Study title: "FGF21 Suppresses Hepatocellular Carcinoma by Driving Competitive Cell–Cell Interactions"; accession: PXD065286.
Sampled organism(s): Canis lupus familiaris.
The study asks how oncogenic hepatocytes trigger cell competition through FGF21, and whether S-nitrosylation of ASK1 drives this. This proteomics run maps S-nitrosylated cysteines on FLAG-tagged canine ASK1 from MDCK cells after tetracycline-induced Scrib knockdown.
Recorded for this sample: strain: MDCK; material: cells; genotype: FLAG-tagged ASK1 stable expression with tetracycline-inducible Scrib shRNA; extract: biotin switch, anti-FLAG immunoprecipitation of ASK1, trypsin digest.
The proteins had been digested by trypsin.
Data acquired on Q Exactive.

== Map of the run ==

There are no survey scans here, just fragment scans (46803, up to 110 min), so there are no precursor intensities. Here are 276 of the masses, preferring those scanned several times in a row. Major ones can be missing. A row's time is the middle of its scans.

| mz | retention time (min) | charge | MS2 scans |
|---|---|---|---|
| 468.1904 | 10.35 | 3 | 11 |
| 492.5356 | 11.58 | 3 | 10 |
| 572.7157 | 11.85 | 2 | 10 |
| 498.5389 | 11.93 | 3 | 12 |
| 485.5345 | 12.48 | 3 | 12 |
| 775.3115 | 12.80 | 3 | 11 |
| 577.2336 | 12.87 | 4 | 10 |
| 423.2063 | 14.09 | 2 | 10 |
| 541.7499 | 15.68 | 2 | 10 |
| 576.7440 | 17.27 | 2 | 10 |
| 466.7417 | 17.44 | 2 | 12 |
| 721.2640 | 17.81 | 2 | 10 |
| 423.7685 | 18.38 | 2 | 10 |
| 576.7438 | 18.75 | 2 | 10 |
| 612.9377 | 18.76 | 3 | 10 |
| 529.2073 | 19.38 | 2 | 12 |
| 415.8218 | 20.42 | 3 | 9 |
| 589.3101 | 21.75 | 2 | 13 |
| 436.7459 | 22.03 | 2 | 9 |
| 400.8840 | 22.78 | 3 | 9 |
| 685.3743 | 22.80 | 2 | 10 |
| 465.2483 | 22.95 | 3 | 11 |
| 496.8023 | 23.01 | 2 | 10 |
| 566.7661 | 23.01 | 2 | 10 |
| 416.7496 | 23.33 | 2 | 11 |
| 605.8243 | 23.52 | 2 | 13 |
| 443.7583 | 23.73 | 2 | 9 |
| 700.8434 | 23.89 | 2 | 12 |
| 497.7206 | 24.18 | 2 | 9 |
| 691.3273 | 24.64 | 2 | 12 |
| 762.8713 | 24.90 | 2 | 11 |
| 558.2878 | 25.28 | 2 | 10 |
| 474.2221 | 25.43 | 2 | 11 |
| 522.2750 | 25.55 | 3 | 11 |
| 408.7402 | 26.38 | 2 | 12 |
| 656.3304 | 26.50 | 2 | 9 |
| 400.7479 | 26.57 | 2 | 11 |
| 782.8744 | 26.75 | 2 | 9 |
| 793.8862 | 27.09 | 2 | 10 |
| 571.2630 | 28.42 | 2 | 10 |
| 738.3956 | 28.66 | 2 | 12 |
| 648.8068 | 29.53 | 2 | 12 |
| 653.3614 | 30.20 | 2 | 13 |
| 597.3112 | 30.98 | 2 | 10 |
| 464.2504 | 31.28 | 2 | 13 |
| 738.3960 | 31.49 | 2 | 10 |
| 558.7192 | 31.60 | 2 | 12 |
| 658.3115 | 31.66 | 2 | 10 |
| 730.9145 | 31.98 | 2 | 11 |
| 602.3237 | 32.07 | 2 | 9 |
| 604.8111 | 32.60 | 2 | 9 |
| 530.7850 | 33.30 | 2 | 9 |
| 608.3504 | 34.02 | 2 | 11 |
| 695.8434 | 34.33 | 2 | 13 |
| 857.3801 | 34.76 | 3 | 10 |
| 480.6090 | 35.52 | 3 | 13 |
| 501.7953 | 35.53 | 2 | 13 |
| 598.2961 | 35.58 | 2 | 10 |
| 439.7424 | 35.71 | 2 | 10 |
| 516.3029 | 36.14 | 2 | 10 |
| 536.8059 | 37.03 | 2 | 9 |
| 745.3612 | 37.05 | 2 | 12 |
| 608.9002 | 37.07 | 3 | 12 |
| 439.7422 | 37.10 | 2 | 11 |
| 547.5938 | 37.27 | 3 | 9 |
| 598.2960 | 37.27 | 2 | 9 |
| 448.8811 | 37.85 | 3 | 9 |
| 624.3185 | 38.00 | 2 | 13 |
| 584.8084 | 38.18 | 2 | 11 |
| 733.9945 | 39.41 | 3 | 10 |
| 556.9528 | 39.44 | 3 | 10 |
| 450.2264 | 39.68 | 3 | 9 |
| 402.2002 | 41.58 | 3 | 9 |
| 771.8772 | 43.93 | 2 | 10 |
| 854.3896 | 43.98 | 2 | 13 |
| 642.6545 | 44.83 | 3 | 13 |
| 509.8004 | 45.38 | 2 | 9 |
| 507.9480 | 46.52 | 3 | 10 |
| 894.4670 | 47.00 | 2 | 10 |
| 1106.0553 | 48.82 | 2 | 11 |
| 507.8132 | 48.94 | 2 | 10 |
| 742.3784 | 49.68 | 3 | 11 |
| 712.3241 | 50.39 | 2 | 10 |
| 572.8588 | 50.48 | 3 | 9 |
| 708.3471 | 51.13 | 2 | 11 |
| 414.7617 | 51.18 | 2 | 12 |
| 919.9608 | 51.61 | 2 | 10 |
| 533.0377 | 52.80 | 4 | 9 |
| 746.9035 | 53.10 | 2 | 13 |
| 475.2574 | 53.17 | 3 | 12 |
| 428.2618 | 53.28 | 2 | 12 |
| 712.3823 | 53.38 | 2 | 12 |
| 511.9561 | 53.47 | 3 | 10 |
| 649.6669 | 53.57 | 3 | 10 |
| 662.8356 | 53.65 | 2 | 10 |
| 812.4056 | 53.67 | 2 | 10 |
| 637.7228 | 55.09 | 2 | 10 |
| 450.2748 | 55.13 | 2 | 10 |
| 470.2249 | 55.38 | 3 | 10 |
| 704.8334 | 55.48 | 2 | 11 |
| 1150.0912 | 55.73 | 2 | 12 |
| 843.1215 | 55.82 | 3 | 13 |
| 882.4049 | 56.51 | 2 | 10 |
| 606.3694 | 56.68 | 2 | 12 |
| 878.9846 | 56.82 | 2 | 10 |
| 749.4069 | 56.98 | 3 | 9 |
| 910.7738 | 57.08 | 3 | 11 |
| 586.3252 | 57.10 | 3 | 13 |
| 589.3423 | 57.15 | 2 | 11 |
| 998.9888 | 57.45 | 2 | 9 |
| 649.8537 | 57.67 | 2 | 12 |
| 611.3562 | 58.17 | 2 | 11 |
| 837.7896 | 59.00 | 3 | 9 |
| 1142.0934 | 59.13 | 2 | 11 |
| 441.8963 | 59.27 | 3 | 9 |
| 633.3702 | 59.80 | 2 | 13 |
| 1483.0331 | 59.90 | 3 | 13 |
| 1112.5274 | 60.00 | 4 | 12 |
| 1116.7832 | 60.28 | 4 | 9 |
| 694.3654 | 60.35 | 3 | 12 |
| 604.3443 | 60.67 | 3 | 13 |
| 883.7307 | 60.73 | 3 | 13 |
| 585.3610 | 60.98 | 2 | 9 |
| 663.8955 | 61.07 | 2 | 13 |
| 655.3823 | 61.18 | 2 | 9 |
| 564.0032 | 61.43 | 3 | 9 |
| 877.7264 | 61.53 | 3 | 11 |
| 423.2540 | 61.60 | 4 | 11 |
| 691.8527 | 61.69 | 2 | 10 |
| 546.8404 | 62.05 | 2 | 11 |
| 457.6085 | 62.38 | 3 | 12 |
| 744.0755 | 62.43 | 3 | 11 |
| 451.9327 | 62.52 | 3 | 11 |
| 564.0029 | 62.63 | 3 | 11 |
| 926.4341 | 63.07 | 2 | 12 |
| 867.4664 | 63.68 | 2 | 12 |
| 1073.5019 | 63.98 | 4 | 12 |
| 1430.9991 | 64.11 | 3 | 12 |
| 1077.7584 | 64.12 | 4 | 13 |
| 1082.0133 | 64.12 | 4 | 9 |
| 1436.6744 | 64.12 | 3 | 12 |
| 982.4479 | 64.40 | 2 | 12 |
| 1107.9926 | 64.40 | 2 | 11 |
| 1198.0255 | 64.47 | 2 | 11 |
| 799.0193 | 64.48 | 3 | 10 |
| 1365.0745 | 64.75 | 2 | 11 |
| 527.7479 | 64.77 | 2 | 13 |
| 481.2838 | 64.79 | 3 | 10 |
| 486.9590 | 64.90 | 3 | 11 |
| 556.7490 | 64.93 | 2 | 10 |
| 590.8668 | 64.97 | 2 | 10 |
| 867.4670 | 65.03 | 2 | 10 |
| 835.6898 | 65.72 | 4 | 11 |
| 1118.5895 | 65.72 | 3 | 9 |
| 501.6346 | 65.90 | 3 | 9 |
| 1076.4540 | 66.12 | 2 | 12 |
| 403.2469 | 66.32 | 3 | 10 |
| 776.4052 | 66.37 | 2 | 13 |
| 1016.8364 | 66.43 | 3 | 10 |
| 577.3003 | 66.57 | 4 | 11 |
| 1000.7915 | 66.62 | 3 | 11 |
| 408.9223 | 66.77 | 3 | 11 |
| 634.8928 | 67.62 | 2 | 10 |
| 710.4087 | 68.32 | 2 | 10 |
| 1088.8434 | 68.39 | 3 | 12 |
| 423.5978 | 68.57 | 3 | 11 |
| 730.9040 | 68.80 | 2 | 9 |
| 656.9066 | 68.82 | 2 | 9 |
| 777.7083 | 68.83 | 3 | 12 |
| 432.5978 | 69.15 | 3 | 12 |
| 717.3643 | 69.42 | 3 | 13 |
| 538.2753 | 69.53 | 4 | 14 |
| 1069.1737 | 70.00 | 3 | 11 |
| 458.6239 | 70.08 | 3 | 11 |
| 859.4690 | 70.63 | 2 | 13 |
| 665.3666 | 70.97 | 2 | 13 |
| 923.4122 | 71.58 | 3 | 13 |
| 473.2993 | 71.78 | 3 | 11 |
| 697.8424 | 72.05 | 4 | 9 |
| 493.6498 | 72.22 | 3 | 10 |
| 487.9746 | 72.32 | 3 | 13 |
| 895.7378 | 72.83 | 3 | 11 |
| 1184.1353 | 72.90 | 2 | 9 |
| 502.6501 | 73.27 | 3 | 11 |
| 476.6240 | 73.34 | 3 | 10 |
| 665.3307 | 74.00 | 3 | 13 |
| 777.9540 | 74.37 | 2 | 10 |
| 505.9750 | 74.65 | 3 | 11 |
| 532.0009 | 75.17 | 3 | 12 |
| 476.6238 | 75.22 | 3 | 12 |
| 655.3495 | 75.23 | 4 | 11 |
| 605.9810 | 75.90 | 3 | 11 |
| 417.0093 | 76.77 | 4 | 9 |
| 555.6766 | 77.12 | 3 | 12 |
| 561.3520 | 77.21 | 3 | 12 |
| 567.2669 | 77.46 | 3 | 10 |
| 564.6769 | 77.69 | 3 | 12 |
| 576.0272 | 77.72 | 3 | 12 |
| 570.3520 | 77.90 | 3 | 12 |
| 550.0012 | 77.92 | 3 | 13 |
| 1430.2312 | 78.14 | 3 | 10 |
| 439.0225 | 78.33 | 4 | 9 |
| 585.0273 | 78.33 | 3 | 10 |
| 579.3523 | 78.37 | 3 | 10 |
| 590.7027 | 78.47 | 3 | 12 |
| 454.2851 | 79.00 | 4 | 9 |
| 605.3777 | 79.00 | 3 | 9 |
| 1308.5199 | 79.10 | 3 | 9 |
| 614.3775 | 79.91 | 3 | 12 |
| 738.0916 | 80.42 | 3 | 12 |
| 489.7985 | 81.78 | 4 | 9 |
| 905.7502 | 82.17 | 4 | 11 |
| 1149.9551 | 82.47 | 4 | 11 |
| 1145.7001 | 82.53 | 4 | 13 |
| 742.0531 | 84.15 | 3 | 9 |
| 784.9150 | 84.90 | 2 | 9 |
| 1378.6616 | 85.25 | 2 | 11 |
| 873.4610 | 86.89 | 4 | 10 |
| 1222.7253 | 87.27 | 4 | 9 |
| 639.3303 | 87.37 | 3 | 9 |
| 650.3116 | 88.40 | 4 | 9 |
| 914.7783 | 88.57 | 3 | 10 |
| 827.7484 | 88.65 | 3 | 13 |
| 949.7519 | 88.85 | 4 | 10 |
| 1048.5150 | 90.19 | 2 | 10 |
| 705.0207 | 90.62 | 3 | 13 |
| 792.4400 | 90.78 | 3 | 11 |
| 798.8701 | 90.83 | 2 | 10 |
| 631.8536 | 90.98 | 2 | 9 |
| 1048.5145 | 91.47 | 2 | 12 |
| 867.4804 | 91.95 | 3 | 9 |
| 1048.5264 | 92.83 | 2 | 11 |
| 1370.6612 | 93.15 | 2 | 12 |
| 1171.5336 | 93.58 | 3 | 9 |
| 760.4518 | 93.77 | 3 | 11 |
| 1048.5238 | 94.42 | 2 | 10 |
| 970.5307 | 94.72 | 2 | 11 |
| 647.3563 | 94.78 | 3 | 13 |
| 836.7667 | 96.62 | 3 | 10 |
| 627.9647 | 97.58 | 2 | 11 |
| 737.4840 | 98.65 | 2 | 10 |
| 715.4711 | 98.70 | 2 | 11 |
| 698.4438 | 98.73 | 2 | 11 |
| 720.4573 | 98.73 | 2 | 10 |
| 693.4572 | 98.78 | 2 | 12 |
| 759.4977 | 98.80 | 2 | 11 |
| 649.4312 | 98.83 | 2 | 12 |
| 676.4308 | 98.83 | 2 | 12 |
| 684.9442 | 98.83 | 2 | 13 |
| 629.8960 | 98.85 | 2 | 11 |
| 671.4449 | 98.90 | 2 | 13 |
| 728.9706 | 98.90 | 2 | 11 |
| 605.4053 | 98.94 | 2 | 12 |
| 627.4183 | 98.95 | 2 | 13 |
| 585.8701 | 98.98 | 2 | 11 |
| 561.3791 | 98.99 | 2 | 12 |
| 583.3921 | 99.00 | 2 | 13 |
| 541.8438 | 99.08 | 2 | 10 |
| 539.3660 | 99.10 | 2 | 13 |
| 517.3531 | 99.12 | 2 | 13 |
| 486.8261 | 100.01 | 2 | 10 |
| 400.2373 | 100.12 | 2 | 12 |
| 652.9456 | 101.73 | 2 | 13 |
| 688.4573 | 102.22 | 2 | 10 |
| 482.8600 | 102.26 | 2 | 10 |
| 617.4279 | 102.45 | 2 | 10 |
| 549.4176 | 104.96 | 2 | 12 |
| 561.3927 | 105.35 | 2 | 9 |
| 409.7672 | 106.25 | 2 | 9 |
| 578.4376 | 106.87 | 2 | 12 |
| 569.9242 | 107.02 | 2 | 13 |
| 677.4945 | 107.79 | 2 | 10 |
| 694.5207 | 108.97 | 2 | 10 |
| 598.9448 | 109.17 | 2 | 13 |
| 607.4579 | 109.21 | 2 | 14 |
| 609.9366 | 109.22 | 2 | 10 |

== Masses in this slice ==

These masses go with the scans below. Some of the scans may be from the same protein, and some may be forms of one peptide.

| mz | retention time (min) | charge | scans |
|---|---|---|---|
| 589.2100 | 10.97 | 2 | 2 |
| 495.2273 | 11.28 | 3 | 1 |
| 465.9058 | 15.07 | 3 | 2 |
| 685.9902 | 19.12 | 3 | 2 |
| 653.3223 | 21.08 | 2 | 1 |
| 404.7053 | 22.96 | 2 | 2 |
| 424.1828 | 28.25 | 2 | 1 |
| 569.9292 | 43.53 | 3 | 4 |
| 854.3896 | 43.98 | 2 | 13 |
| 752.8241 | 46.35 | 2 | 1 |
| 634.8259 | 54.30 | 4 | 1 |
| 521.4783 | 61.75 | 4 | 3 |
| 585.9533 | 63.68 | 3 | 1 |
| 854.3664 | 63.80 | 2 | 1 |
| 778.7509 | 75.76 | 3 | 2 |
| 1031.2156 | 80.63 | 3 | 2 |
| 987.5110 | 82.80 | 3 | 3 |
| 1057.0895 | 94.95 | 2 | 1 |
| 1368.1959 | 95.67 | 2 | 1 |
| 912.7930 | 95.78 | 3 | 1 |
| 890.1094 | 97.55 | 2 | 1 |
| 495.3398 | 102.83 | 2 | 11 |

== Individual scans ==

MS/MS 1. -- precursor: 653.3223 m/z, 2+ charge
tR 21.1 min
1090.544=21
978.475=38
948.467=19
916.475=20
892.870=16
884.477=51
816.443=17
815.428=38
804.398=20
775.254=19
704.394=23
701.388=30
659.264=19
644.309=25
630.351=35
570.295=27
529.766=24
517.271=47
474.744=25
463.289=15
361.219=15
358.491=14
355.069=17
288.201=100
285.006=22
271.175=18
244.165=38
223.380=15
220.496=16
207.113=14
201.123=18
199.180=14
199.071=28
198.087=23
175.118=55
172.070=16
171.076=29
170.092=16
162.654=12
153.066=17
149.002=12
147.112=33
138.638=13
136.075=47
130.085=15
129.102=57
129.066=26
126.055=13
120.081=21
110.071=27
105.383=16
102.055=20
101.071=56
Candidates:
* QSSSTNAINDLR | 0.99
Protein: LIM domain and actin binding 1 (LIMA1, A0A8C0PHB9)
Fragment assignments: [(101.07, "a1"), (175.12, "y1"), (198.09, "b2-H2O"), (199.07, "b2-NH3"), (271.18, "y2-NH3"), (288.20, "y2"), (517.27, "y4"), (630.35, "y5"), (644.31, "precursor-H2O++"), (659.26, "b7-NH3"), (701.39, "y6"), (815.43, "y7"), (916.48, "y8"), (1090.54, "y10")]

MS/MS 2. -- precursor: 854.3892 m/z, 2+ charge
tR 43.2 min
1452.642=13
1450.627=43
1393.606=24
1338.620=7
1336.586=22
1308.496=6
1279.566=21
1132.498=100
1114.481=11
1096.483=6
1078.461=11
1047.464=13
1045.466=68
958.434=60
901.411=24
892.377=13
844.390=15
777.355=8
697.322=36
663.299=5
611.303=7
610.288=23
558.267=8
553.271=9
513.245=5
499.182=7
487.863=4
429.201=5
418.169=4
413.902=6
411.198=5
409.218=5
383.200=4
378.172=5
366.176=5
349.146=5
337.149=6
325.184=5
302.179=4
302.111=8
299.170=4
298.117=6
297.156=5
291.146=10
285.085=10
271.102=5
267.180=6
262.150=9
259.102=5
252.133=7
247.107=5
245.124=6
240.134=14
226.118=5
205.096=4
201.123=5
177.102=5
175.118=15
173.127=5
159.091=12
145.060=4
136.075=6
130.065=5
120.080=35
Candidates:
* GSIGGGFSSGGFSGGSFSR | 0.50
* GSLGGGFSSGGFSGGSFSR | 0.50
The I/L forms fit the peaks equally well.
Protein: Keratin, type I cytoskeletal 10 (KRT10, P13645, Homo sapiens) (or a close relative), a common contaminant
Fragment assignments (best match): [(120.08, "F immonium"), (145.06, "b2"), (173.13, "internal-SI-CO"), (175.12, "y1"), (177.10, "internal-GF-CO"), (201.12, "internal-SI"), (205.10, "internal-GF"), (240.13, "b3-H2O"), (245.12, "y2-NH3"), (262.15, "y2"), (297.16, "b4-H2O"), (349.15, "internal-GGFS"), (409.22, "y3"), (411.20, "b6-H2O"), (553.27, "y5"), (558.27, "b7-H2O"), (610.29, "y6"), (697.32, "y7"), (844.39, "y8"), (901.41, "y9"), (958.43, "y10"), (1045.47, "y11"), (1114.48, "y12-H2O"), (1132.50, "y12"), (1279.57, "y13"), (1336.59, "y14"), (1393.61, "y15"), (1450.63, "y16")]

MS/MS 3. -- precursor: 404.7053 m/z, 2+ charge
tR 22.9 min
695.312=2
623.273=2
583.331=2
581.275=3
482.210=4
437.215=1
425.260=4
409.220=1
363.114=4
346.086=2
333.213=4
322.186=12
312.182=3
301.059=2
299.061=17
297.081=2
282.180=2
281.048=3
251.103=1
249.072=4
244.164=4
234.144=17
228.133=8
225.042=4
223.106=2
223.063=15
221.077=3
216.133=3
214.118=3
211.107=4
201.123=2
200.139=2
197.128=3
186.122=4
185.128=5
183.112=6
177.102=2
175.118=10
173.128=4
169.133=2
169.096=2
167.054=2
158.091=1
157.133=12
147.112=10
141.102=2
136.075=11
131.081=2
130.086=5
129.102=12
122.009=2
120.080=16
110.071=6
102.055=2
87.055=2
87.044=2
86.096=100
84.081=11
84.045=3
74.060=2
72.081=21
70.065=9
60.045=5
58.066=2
Candidates:
* LNVC[+45.9877]VSK | 0.90
Protein: Heterogeneous nuclear ribonucleoprotein L (HNRNPL, A0A8C0S671)
Fragment assignments: [(60.05, "S immonium"), (72.08, "V immonium"), (84.08, "K-NH3 immonium"), (86.10, "L/I immonium"), (87.06, "N immonium"), (129.10, "y1-H2O"), (130.09, "y1-NH3"), (147.11, "y1"), (186.12, "internal-NV-CO"), (200.14, "a2"), (211.11, "b2-NH3"), (214.12, "internal-NV"), (216.13, "y2-H2O"), (221.08, "internal-VC[+45.9877]-CO"), (228.13, "b2"), (234.14, "y2"), (249.07, "internal-VC[+45.9877]"), (333.21, "y3"), (363.11, "internal-NVC[+45.9877]"), (482.21, "y4"), (581.28, "y5"), (695.31, "y6")]

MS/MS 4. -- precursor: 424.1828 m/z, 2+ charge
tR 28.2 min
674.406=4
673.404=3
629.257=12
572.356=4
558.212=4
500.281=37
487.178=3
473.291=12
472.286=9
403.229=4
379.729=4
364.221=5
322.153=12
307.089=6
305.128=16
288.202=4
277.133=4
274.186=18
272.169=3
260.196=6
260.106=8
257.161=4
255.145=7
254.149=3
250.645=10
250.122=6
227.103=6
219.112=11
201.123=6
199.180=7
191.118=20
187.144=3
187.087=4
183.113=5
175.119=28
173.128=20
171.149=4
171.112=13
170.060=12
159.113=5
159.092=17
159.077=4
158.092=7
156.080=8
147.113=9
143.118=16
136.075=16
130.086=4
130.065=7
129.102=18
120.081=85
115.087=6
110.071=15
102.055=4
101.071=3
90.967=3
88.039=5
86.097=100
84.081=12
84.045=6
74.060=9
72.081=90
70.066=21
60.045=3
Candidates:
* FAAAYC[+45.9877]R | 0.90
Protein: Pyruvate dehydrogenase E1 component subunit alpha (A0A8C0T0M1)
Fragment assignments: [(120.08, "F immonium"), (136.08, "Y immonium"), (158.09, "y1-NH3"), (175.12, "y1"), (191.12, "a2"), (219.11, "b2"), (307.09, "y2-NH3"), (487.18, "y3"), (558.21, "y4"), (629.26, "y5")]

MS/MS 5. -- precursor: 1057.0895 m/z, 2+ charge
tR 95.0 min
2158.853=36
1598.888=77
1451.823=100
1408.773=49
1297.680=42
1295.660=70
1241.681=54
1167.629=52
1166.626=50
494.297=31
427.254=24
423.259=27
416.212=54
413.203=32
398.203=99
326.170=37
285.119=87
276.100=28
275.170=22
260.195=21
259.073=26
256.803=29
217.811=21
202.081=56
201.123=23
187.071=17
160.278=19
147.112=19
Candidates:
* NSTIVFPLPIDMLQGIVGAK | 0.90
Protein: Band 7 domain-containing protein (A0A8C0YXF4)
Fragment assignments: [(147.11, "y1"), (201.12, "y2-NH3"), (202.08, "b2"), (275.17, "y3"), (285.12, "b3-H2O"), (326.17, "internal-PID"), (398.20, "b4-H2O"), (416.21, "b4"), (1241.68, "y12"), (1451.82, "y14"), (1598.89, "y15")]
Another precursor seems to contribute: ADLEM(ox)QIESLTEELAYLK [z=2] - b2 187.07, y2 260.20, y3 423.26, y4 494.30, y10 1166.63, y11 1295.66

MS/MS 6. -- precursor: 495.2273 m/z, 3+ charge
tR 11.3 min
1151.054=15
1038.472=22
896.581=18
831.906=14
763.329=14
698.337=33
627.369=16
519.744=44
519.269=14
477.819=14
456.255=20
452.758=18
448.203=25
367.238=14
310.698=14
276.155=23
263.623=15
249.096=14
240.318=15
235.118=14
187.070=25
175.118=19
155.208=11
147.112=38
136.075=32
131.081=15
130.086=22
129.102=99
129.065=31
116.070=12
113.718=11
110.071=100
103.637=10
Candidates: unidentified

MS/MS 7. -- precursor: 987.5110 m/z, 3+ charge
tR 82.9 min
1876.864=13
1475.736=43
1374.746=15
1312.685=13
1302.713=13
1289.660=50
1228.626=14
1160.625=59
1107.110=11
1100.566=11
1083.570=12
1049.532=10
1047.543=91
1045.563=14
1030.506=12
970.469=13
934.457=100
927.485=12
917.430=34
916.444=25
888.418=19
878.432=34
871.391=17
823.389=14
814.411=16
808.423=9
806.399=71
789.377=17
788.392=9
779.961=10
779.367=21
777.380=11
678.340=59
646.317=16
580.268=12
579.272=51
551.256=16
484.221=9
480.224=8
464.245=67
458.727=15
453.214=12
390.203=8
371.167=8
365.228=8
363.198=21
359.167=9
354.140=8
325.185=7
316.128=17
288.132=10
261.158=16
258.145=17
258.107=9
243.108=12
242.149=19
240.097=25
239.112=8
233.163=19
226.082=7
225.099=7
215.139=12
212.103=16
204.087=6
Candidates: no peptide assigned

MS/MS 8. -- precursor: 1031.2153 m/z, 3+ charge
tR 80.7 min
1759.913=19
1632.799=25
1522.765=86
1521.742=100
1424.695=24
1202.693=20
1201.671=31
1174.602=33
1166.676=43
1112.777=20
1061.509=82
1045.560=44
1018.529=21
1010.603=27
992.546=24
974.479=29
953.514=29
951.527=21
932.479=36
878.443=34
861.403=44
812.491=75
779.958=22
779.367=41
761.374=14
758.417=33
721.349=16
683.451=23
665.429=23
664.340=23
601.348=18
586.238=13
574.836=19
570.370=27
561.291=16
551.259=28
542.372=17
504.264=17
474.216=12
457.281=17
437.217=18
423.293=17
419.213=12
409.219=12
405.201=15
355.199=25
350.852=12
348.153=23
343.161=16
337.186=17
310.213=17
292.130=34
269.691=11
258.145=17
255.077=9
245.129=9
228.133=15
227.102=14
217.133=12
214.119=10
Candidates: none found

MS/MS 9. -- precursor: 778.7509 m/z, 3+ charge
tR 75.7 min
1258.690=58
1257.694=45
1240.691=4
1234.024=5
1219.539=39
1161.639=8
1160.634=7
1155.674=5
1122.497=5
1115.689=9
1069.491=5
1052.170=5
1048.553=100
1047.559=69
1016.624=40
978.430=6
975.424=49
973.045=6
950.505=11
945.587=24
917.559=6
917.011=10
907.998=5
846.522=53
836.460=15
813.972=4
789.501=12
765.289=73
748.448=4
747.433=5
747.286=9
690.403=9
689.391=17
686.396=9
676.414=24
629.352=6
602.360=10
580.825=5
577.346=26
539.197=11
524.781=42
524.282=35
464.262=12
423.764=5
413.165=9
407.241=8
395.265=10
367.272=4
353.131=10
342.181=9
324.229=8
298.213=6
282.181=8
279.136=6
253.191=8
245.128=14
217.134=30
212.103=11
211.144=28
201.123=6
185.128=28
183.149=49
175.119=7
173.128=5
Candidates:
* AVVHGIVLGVAVPFPIPEADGC[+45.9877]K | 0.90
Protein: NPC intracellular cholesterol transporter 2 (NPC2, Q28895)
Fragment assignments: [(342.18, "internal-PFP"), (353.13, "y3"), (407.24, "b4"), (413.17, "internal-PEAD"), (423.76, "b9++"), (464.26, "b5"), (539.20, "y5"), (577.35, "b6"), (676.41, "b7"), (747.29, "y7-H2O"), (765.29, "y7"), (789.50, "b8"), (846.52, "b9"), (945.59, "b10"), (975.42, "y9"), (1016.62, "b11"), (1115.69, "b12"), (1122.50, "y10"), (1219.54, "y11")]
Another precursor seems to contribute: IALPLPNFSSLNLR [z=2] - y1 175.12, b2 185.13, b3 298.21, b4 395.27, y5 602.36, y6 689.39, y7 836.46, y8 950.51, y9 1047.56, y10 1160.63, y11 1257.69

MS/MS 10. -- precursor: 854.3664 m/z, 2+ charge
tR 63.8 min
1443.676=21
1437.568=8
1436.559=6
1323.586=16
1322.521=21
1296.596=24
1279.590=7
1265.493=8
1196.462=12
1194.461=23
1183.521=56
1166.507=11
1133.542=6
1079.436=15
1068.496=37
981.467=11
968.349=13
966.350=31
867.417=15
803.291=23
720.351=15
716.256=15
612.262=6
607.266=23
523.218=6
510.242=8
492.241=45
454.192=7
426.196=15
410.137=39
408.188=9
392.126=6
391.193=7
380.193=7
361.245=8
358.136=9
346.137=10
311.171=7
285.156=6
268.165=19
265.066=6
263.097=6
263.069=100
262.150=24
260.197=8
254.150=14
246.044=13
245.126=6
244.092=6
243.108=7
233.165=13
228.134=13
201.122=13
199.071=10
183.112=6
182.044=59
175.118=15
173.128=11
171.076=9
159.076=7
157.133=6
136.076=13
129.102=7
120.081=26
Candidates:
* ASLNGADIYSGC[+45.9877]C[+45.9877]TLK | 0.90
Protein: Heterogeneous nuclear ribonucleoprotein L (HNRNPL, A0A8C0S671)
Fragment assignments: [(129.10, "y1-H2O"), (136.08, "Y immonium"), (159.08, "b2"), (243.11, "internal-NGA"), (244.09, "internal-GAD"), (254.15, "b3-H2O"), (260.20, "y2"), (285.16, "internal-LNG"), (358.14, "internal-NGAD"), (361.25, "y3"), (426.20, "b5-NH3"), (510.24, "y4"), (612.26, "b7-NH3"), (716.26, "y6"), (803.29, "y7"), (966.35, "y8"), (1079.44, "y9"), (1194.46, "y10"), (1265.49, "y11"), (1322.52, "y12"), (1436.56, "y13"), (1437.57, "y13 isotope")]
Another precursor seems to contribute: DM(ox)FLDSNFLDTESR [z=2] - y1 175.12, y2 262.15, b2 263.07, y3 391.19, b3 410.14, y4 492.24, b4 523.22, y5 607.27, y6 720.35, y7 867.42, y9 1068.50, y10 1183.52, y11 1296.60, y12 1443.68

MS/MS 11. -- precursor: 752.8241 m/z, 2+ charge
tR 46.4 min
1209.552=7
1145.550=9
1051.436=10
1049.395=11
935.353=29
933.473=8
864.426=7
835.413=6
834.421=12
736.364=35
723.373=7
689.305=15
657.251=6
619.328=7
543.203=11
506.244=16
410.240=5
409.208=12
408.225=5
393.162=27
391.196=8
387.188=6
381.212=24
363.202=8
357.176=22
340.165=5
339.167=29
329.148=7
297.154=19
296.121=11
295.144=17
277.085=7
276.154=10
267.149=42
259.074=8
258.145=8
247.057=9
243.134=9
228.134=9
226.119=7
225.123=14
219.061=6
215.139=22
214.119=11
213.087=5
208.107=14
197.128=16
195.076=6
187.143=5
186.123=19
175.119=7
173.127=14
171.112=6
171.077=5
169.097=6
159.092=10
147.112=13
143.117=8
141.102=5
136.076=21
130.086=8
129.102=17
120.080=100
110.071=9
Candidates:
* ELNVNPC[+45.9877]PAQPC[+45.9877]K | 0.90
Protein: NPC intracellular cholesterol transporter 2 (NPC2, Q28895)
Fragment assignments: [(129.10, "y1-H2O"), (130.09, "y1-NH3"), (147.11, "y1"), (215.14, "a2"), (225.12, "b2-H2O"), (243.13, "b2"), (297.15, "internal-PAQ"), (339.17, "b3-H2O"), (357.18, "b3"), (393.16, "y3"), (543.20, "internal-PC[+45.9877]PAQ"), (689.31, "y6"), (935.35, "y8"), (1049.40, "y9"), (1209.55, "b11")]

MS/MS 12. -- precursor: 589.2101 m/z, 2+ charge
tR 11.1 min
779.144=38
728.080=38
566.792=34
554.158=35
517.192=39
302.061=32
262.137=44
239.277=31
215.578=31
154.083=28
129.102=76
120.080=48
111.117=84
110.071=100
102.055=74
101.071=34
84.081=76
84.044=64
Candidates: unidentified

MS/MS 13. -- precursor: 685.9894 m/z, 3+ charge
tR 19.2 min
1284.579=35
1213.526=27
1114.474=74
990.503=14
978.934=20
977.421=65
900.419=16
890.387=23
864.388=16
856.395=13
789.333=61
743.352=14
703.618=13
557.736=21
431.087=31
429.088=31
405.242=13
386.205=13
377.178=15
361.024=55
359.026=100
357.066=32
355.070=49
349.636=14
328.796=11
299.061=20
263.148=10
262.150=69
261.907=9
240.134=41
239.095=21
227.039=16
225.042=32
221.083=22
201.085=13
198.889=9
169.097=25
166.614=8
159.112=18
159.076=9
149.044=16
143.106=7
Candidates:
* VSAAENSLAVHSTPAEDDSR | 0.99
Protein: LIM domain and actin binding 1 (LIMA1, A0A8C0PHB9)
Fragment assignments: [(159.08, "internal-SA"), (159.11, "a2"), (169.10, "b2-H2O"), (201.09, "internal-AE"), (240.13, "b3-H2O"), (262.15, "y2"), (377.18, "y3"), (557.74, "y10++"), (789.33, "y7"), (864.39, "y16++"), (890.39, "y8"), (977.42, "y9"), (978.93, "y19++"), (1114.47, "y10"), (1213.53, "y11"), (1284.58, "y12")]

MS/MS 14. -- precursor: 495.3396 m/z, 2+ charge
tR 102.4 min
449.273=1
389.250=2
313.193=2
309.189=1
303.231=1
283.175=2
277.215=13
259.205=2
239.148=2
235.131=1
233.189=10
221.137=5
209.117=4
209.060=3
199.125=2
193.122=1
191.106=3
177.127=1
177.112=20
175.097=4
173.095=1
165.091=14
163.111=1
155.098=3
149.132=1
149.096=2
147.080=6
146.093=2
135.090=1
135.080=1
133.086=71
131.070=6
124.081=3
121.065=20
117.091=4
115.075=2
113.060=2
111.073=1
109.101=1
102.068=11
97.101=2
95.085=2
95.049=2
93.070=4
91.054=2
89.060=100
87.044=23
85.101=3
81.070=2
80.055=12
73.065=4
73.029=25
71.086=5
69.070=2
Candidates: not identified

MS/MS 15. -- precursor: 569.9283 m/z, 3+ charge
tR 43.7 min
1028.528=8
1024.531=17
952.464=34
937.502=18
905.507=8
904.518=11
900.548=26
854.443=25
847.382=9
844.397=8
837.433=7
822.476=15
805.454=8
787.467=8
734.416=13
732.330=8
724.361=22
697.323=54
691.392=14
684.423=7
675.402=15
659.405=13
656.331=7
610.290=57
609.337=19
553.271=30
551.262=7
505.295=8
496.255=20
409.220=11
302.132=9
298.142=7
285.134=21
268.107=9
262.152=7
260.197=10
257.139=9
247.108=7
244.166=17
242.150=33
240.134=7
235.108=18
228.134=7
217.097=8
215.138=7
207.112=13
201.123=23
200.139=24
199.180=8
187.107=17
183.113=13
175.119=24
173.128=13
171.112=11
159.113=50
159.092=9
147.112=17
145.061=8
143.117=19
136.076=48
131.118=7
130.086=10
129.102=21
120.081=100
Candidates:
* GSIGGGFSSGGFSGGSFSR | 0.50
* GSLGGGFSSGGFSGGSFSR | 0.50
The I/L forms fit the peaks equally well.
Protein: Keratin, type I cytoskeletal 10 (KRT10, P13645, Homo sapiens) (or a close relative), a common contaminant
Fragment assignments (best match): [(120.08, "F immonium"), (145.06, "b2"), (175.12, "y1"), (228.13, "internal-IGG"), (240.13, "b3-H2O"), (262.15, "y2"), (409.22, "y3"), (496.26, "y4"), (553.27, "y5"), (610.29, "y6"), (697.32, "y7"), (732.33, "b9-H2O"), (844.40, "y8")]

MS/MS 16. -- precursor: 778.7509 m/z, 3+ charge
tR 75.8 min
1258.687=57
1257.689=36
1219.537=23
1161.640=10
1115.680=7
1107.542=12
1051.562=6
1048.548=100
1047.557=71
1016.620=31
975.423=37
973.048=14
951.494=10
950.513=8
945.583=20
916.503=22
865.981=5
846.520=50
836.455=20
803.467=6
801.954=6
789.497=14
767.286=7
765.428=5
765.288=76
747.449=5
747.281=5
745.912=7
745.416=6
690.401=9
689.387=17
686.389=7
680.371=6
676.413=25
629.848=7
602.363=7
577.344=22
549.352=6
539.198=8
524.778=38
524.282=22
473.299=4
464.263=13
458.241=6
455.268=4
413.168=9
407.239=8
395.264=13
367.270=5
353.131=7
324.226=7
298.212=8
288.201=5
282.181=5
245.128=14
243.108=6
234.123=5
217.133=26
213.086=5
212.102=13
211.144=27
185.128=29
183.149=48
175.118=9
Same precursor as scan 9 and at about the same time. The peaks in common include scan 9's b10, b11, b12, y3, y5, y7, y9 and y11.
Candidates:
* AVVHGIVLGVAVPFPIPEADGC[+45.9877]K | 0.90
Protein: NPC intracellular cholesterol transporter 2 (NPC2, Q28895)
Fragment assignments: [(353.13, "y3"), (407.24, "b4"), (413.17, "internal-PEAD"), (455.27, "internal-PFPI"), (464.26, "b5"), (473.30, "b10++"), (539.20, "y5"), (549.35, "b12-H2O++"), (577.34, "b6"), (676.41, "b7"), (747.28, "y7-H2O"), (765.29, "y7"), (789.50, "b8"), (846.52, "b9"), (945.58, "b10"), (975.42, "y9"), (1016.62, "b11"), (1115.68, "b12"), (1219.54, "y11")]
Another precursor seems to contribute: IALPLPNFSSLNLR [z=2] - y1 175.12, b2 185.13, y2 288.20, b3 298.21, b4 395.26, y5 602.36, y9 1047.56, y11 1257.69

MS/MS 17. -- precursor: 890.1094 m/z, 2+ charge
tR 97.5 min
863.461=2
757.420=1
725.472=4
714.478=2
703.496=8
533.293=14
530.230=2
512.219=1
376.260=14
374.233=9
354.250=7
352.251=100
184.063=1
Candidates: no reliable match

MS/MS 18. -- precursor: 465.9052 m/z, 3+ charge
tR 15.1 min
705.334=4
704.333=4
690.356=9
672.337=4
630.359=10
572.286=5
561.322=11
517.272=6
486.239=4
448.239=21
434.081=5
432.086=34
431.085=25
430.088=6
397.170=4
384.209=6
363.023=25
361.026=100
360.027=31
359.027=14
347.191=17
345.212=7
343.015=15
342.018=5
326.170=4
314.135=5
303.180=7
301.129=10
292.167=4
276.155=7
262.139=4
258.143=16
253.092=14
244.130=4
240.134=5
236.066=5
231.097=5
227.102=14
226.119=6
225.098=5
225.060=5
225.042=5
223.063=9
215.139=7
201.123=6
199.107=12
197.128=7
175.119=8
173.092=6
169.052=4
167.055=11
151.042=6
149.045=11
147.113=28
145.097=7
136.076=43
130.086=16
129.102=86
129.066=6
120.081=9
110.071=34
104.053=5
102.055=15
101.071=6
Candidates:
* YKPESTELTAEK | 0.99
Protein: Protein disulfide-isomerase (P4HB, A0A8C0RUF5)
Fragment assignments: [(102.06, "E immonium"), (129.10, "y1-H2O"), (130.09, "y1-NH3"), (136.08, "Y immonium"), (147.11, "y1"), (258.14, "y2-H2O"), (276.16, "y2"), (292.17, "b2"), (314.14, "internal-PES"), (347.19, "y3"), (448.24, "y4"), (561.32, "y5")]

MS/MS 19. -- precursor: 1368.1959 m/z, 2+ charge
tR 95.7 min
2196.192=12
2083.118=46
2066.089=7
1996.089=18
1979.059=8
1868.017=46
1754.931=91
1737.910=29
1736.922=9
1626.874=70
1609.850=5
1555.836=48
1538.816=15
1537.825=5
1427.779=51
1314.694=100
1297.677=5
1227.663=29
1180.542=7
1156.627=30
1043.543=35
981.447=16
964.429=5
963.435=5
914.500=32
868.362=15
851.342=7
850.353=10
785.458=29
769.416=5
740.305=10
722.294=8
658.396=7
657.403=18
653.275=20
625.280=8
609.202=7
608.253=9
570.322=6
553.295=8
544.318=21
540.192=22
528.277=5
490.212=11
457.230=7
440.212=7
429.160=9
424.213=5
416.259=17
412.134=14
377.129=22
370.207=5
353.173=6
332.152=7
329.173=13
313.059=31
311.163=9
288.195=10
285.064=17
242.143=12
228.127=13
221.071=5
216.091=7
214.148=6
Candidates:
* YC[+45.9877]VQLSQIQAQISALEEQLQQIR | 0.90
Protein: Keratin, type I cytoskeletal 10 (KRT10, P13645, Homo sapiens) (or a close relative), a common contaminant
Fragment assignments: [(370.21, "internal-QIQ"), (377.13, "internal-C[+45.9877]VQ"), (412.13, "b3"), (416.26, "y3"), (490.21, "internal-C[+45.9877]VQL"), (540.19, "b4"), (544.32, "y4"), (625.28, "a5"), (653.28, "b5"), (657.40, "y5"), (722.29, "b6-H2O"), (740.31, "b6"), (769.42, "y13-H2O++"), (785.46, "y6"), (850.35, "b7-H2O"), (851.34, "b7-NH3"), (868.36, "b7"), (914.50, "y7"), (963.44, "b8-H2O"), (964.43, "b8-NH3"), (981.45, "b8"), (1043.54, "y8"), (1156.63, "y9"), (1180.54, "b10"), (1227.66, "y10"), (1297.68, "y11-NH3"), (1314.69, "y11"), (1427.78, "y12"), (1537.83, "y13-H2O"), (1538.82, "y13-NH3"), (1555.84, "y13"), (1609.85, "y14-NH3"), (1626.87, "y14"), (1736.92, "y15-H2O"), (1737.91, "y15-NH3"), (1754.93, "y15"), (1868.02, "y16"), (1979.06, "y17-NH3"), (1996.09, "y17"), (2066.09, "y18-NH3"), (2083.12, "y18"), (2196.19, "y19")]

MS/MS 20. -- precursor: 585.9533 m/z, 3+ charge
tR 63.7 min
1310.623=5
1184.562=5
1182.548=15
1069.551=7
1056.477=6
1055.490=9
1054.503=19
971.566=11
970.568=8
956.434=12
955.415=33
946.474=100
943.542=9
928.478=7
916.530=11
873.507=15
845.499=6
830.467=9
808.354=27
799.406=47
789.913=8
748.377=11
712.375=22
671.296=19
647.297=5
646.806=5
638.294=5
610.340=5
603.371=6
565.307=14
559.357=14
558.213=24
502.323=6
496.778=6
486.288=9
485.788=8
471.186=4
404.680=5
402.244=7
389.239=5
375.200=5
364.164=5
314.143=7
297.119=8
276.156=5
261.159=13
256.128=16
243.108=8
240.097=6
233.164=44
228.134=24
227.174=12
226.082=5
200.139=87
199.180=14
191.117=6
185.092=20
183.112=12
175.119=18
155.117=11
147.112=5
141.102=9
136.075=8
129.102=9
Candidates:
* LFANQQVFHISC[+45.9877]FR | 0.90
Protein: LIM domain and actin binding 1 (LIMA1, A0A8C0PHB9)
Fragment assignments: [(175.12, "y1"), (233.16, "a2"), (261.16, "b2"), (314.14, "internal-ANQ"), (375.20, "internal-QVF"), (404.68, "y6++"), (471.19, "y3"), (558.21, "y4"), (646.81, "y10-H2O++"), (647.30, "y10-NH3++"), (671.30, "y5"), (808.35, "y6"), (955.42, "y7"), (1054.50, "y8"), (1182.55, "y9"), (1310.62, "y10")]

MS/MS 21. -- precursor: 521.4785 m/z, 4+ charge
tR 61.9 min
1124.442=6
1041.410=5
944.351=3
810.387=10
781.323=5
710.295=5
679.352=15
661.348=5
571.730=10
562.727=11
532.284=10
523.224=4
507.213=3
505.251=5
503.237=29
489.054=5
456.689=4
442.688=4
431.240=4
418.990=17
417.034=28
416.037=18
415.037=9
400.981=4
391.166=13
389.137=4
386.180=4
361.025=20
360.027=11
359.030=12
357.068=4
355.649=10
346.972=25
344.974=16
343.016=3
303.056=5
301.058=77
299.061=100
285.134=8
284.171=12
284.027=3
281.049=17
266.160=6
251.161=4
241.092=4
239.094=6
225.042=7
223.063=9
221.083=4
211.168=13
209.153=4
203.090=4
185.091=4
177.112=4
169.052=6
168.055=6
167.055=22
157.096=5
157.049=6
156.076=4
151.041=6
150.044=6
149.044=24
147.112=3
Candidates:
* PSQMEHAMETMMFTFHK | 0.99
Protein: Protein S100-A10 (S100A10, A0A8C0MWD1)
Fragment assignments: [(147.11, "y1"), (157.10, "a2"), (185.09, "b2"), (266.16, "y2-H2O"), (284.17, "y2"), (355.65, "b6++"), (391.17, "b7++"), (431.24, "y3"), (456.69, "b8++"), (532.28, "y4"), (562.73, "b10-H2O++"), (571.73, "b10++"), (661.35, "y5-H2O"), (679.35, "y5"), (710.30, "b6"), (781.32, "b7"), (810.39, "y6"), (1041.41, "b9"), (1124.44, "b10-H2O")]

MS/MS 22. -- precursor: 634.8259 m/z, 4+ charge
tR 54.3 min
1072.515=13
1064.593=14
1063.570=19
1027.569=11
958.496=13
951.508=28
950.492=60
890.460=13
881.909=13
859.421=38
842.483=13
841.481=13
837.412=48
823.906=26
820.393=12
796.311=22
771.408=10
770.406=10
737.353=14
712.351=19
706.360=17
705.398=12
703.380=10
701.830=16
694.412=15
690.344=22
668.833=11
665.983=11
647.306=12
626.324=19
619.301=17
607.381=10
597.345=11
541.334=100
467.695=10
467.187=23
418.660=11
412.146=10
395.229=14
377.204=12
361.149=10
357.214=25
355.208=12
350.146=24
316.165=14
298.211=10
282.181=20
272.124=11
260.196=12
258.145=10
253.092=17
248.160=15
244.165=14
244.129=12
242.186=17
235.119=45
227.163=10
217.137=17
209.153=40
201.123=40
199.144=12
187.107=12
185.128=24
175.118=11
Candidates:
* AIIKDPHDPTVC[+45.9877]HLLFANQTEK | 0.90
Protein: NADH-cytochrome b5 reductase 3 (CYB5R3, Q0X0E5)
Fragment assignments: [(185.13, "b2"), (244.13, "y4-H2O++"), (258.15, "y2-H2O"), (298.21, "b3"), (350.15, "internal-DPH"), (357.21, "internal-IKD"), (377.20, "y3"), (541.33, "b5"), (619.30, "y5"), (665.98, "y17+++"), (668.83, "b12++"), (690.34, "y6"), (737.35, "b13++"), (820.39, "y7-NH3"), (823.91, "y14++"), (837.41, "y7"), (890.46, "b8"), (950.49, "y8"), (1063.57, "y9")]

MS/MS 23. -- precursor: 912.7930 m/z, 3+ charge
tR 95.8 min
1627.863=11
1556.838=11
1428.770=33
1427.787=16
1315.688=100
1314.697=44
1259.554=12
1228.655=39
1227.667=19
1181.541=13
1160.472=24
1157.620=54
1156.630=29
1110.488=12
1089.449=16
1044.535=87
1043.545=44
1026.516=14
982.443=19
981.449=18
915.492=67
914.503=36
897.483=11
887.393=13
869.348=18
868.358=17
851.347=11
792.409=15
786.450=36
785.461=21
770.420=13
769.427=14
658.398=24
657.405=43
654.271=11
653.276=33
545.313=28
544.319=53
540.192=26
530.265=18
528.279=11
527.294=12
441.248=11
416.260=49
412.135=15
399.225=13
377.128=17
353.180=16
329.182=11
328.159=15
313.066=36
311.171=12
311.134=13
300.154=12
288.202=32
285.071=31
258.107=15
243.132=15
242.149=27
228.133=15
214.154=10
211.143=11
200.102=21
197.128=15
Candidates:
* YC[+45.9877]VQLSQ[+0.9840]IQAQISALEEQLQQIR | 0.35
* YC[+45.9877]VQLSQIQAQISALEEQ[+0.9840]LQQIR | 0.30
* YC[+45.9877]VQLSQIQ[+0.9840]AQISALEEQLQQIR | 0.10
* YC[+45.9877]VQLSQIQAQ[+0.9840]ISALEEQLQQIR | 0.05
Same sequence; the site is what is uncertain.
Protein: Keratin, type I cytoskeletal 10 (KRT10, P13645, Homo sapiens) (or a close relative), a common contaminant
Fragment assignments (best match): [(200.10, "internal-QA"), (214.15, "internal-QL-CO"), (228.13, "internal-VQ"), (242.15, "internal-QL"), (243.13, "internal-Q[+0.9840]I"), (258.11, "internal-EQ"), (285.07, "a2"), (288.20, "y2"), (311.17, "internal-QLS-H2O"), (313.07, "b2"), (328.16, "internal-QAQ"), (329.18, "internal-QLS"), (377.13, "internal-C[+45.9877]VQ"), (412.14, "b3"), (416.26, "y3"), (441.25, "internal-IQAQ"), (527.29, "y4-NH3"), (540.19, "b4"), (544.32, "y4"), (653.28, "b5"), (657.41, "y5"), (785.46, "y6"), (851.35, "b7-H2O"), (869.35, "b7"), (897.48, "y7-NH3"), (914.50, "y7"), (982.44, "b8"), (1026.52, "y8-NH3"), (1043.55, "y8"), (1110.49, "b9"), (1156.63, "y9"), (1227.67, "y10"), (1314.70, "y11"), (1427.79, "y12")]

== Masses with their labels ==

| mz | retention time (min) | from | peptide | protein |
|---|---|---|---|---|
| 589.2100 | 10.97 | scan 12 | unknown | - |
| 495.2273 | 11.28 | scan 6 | unknown | - |
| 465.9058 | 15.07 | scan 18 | YKPESTELTAEK | P4HB |
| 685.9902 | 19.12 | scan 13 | VSAAENSLAVHSTPAEDDSR | LIMA1 |
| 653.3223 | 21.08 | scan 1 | QSSSTNAINDLR | LIMA1 |
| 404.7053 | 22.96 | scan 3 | LNVC[+45.9877]VSK | HNRNPL |
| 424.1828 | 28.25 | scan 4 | FAAAYC[+45.9877]R | Pyruvate dehydrogenase E1 component subunit alpha (A0A8C0T0M1) |
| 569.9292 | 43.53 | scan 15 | GSIGGGFSSGGFSGGSFSR (I or L uncertain) | KRT10 of Homo sapiens (or a close relative), a contaminant |
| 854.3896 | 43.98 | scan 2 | GSIGGGFSSGGFSGGSFSR (I or L uncertain) | KRT10 of Homo sapiens (or a close relative), a contaminant |
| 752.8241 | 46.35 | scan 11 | ELNVNPC[+45.9877]PAQPC[+45.9877]K | NPC2 |
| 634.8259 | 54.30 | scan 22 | AIIKDPHDPTVC[+45.9877]HLLFANQTEK | CYB5R3 |
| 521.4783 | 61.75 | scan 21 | PSQMEHAMETMMFTFHK | S100A10 |
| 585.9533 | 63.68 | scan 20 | LFANQQVFHISC[+45.9877]FR | LIMA1 |
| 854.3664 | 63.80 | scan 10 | ASLNGADIYSGC[+45.9877]C[+45.9877]TLK | HNRNPL |
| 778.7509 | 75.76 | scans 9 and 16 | AVVHGIVLGVAVPFPIPEADGC[+45.9877]K | NPC2 |
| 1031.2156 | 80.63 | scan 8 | unknown | - |
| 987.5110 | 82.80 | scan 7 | unknown | - |
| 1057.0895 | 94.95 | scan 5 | NSTIVFPLPIDMLQGIVGAK | Band 7 domain-containing protein (A0A8C0YXF4) |
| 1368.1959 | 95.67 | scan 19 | YC[+45.9877]VQLSQIQAQISALEEQLQQIR | KRT10 of Homo sapiens (or a close relative), a contaminant |
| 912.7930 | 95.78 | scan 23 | YC[+45.9877]VQLSQ[+0.9840]IQAQISALEEQLQQIR (site uncertain) | KRT10 of Homo sapiens (or a close relative), a contaminant |
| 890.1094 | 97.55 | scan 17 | unknown | - |
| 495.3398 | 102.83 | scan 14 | unknown | - |

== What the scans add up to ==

- Scans 1, 13 and 20: 3 peptides of LIM domain and actin binding 1 (LIMA1, A0A8C0PHB9). These scans cover residues 282-293, 326-345 and 404-417 of its 762 residues.
- Scans 2, 15, 19 and 23: 2 peptides of Keratin, type I cytoskeletal 10 (KRT10, P13645, Homo sapiens), a common contaminant. These scans cover residues 41-59 and 400-422 of its 584 residues.
- Scans 3 and 10: 2 peptides of Heterogeneous nuclear ribonucleoprotein L (HNRNPL, A0A8C0S671). These scans cover residues 248-263 and 448-454 of its 588 residues.
- Scans 9, 11 and 16: 2 peptides of NPC intracellular cholesterol transporter 2 (NPC2, Q28895). These scans cover residues 36-48 and 72-94 of its 149 residues.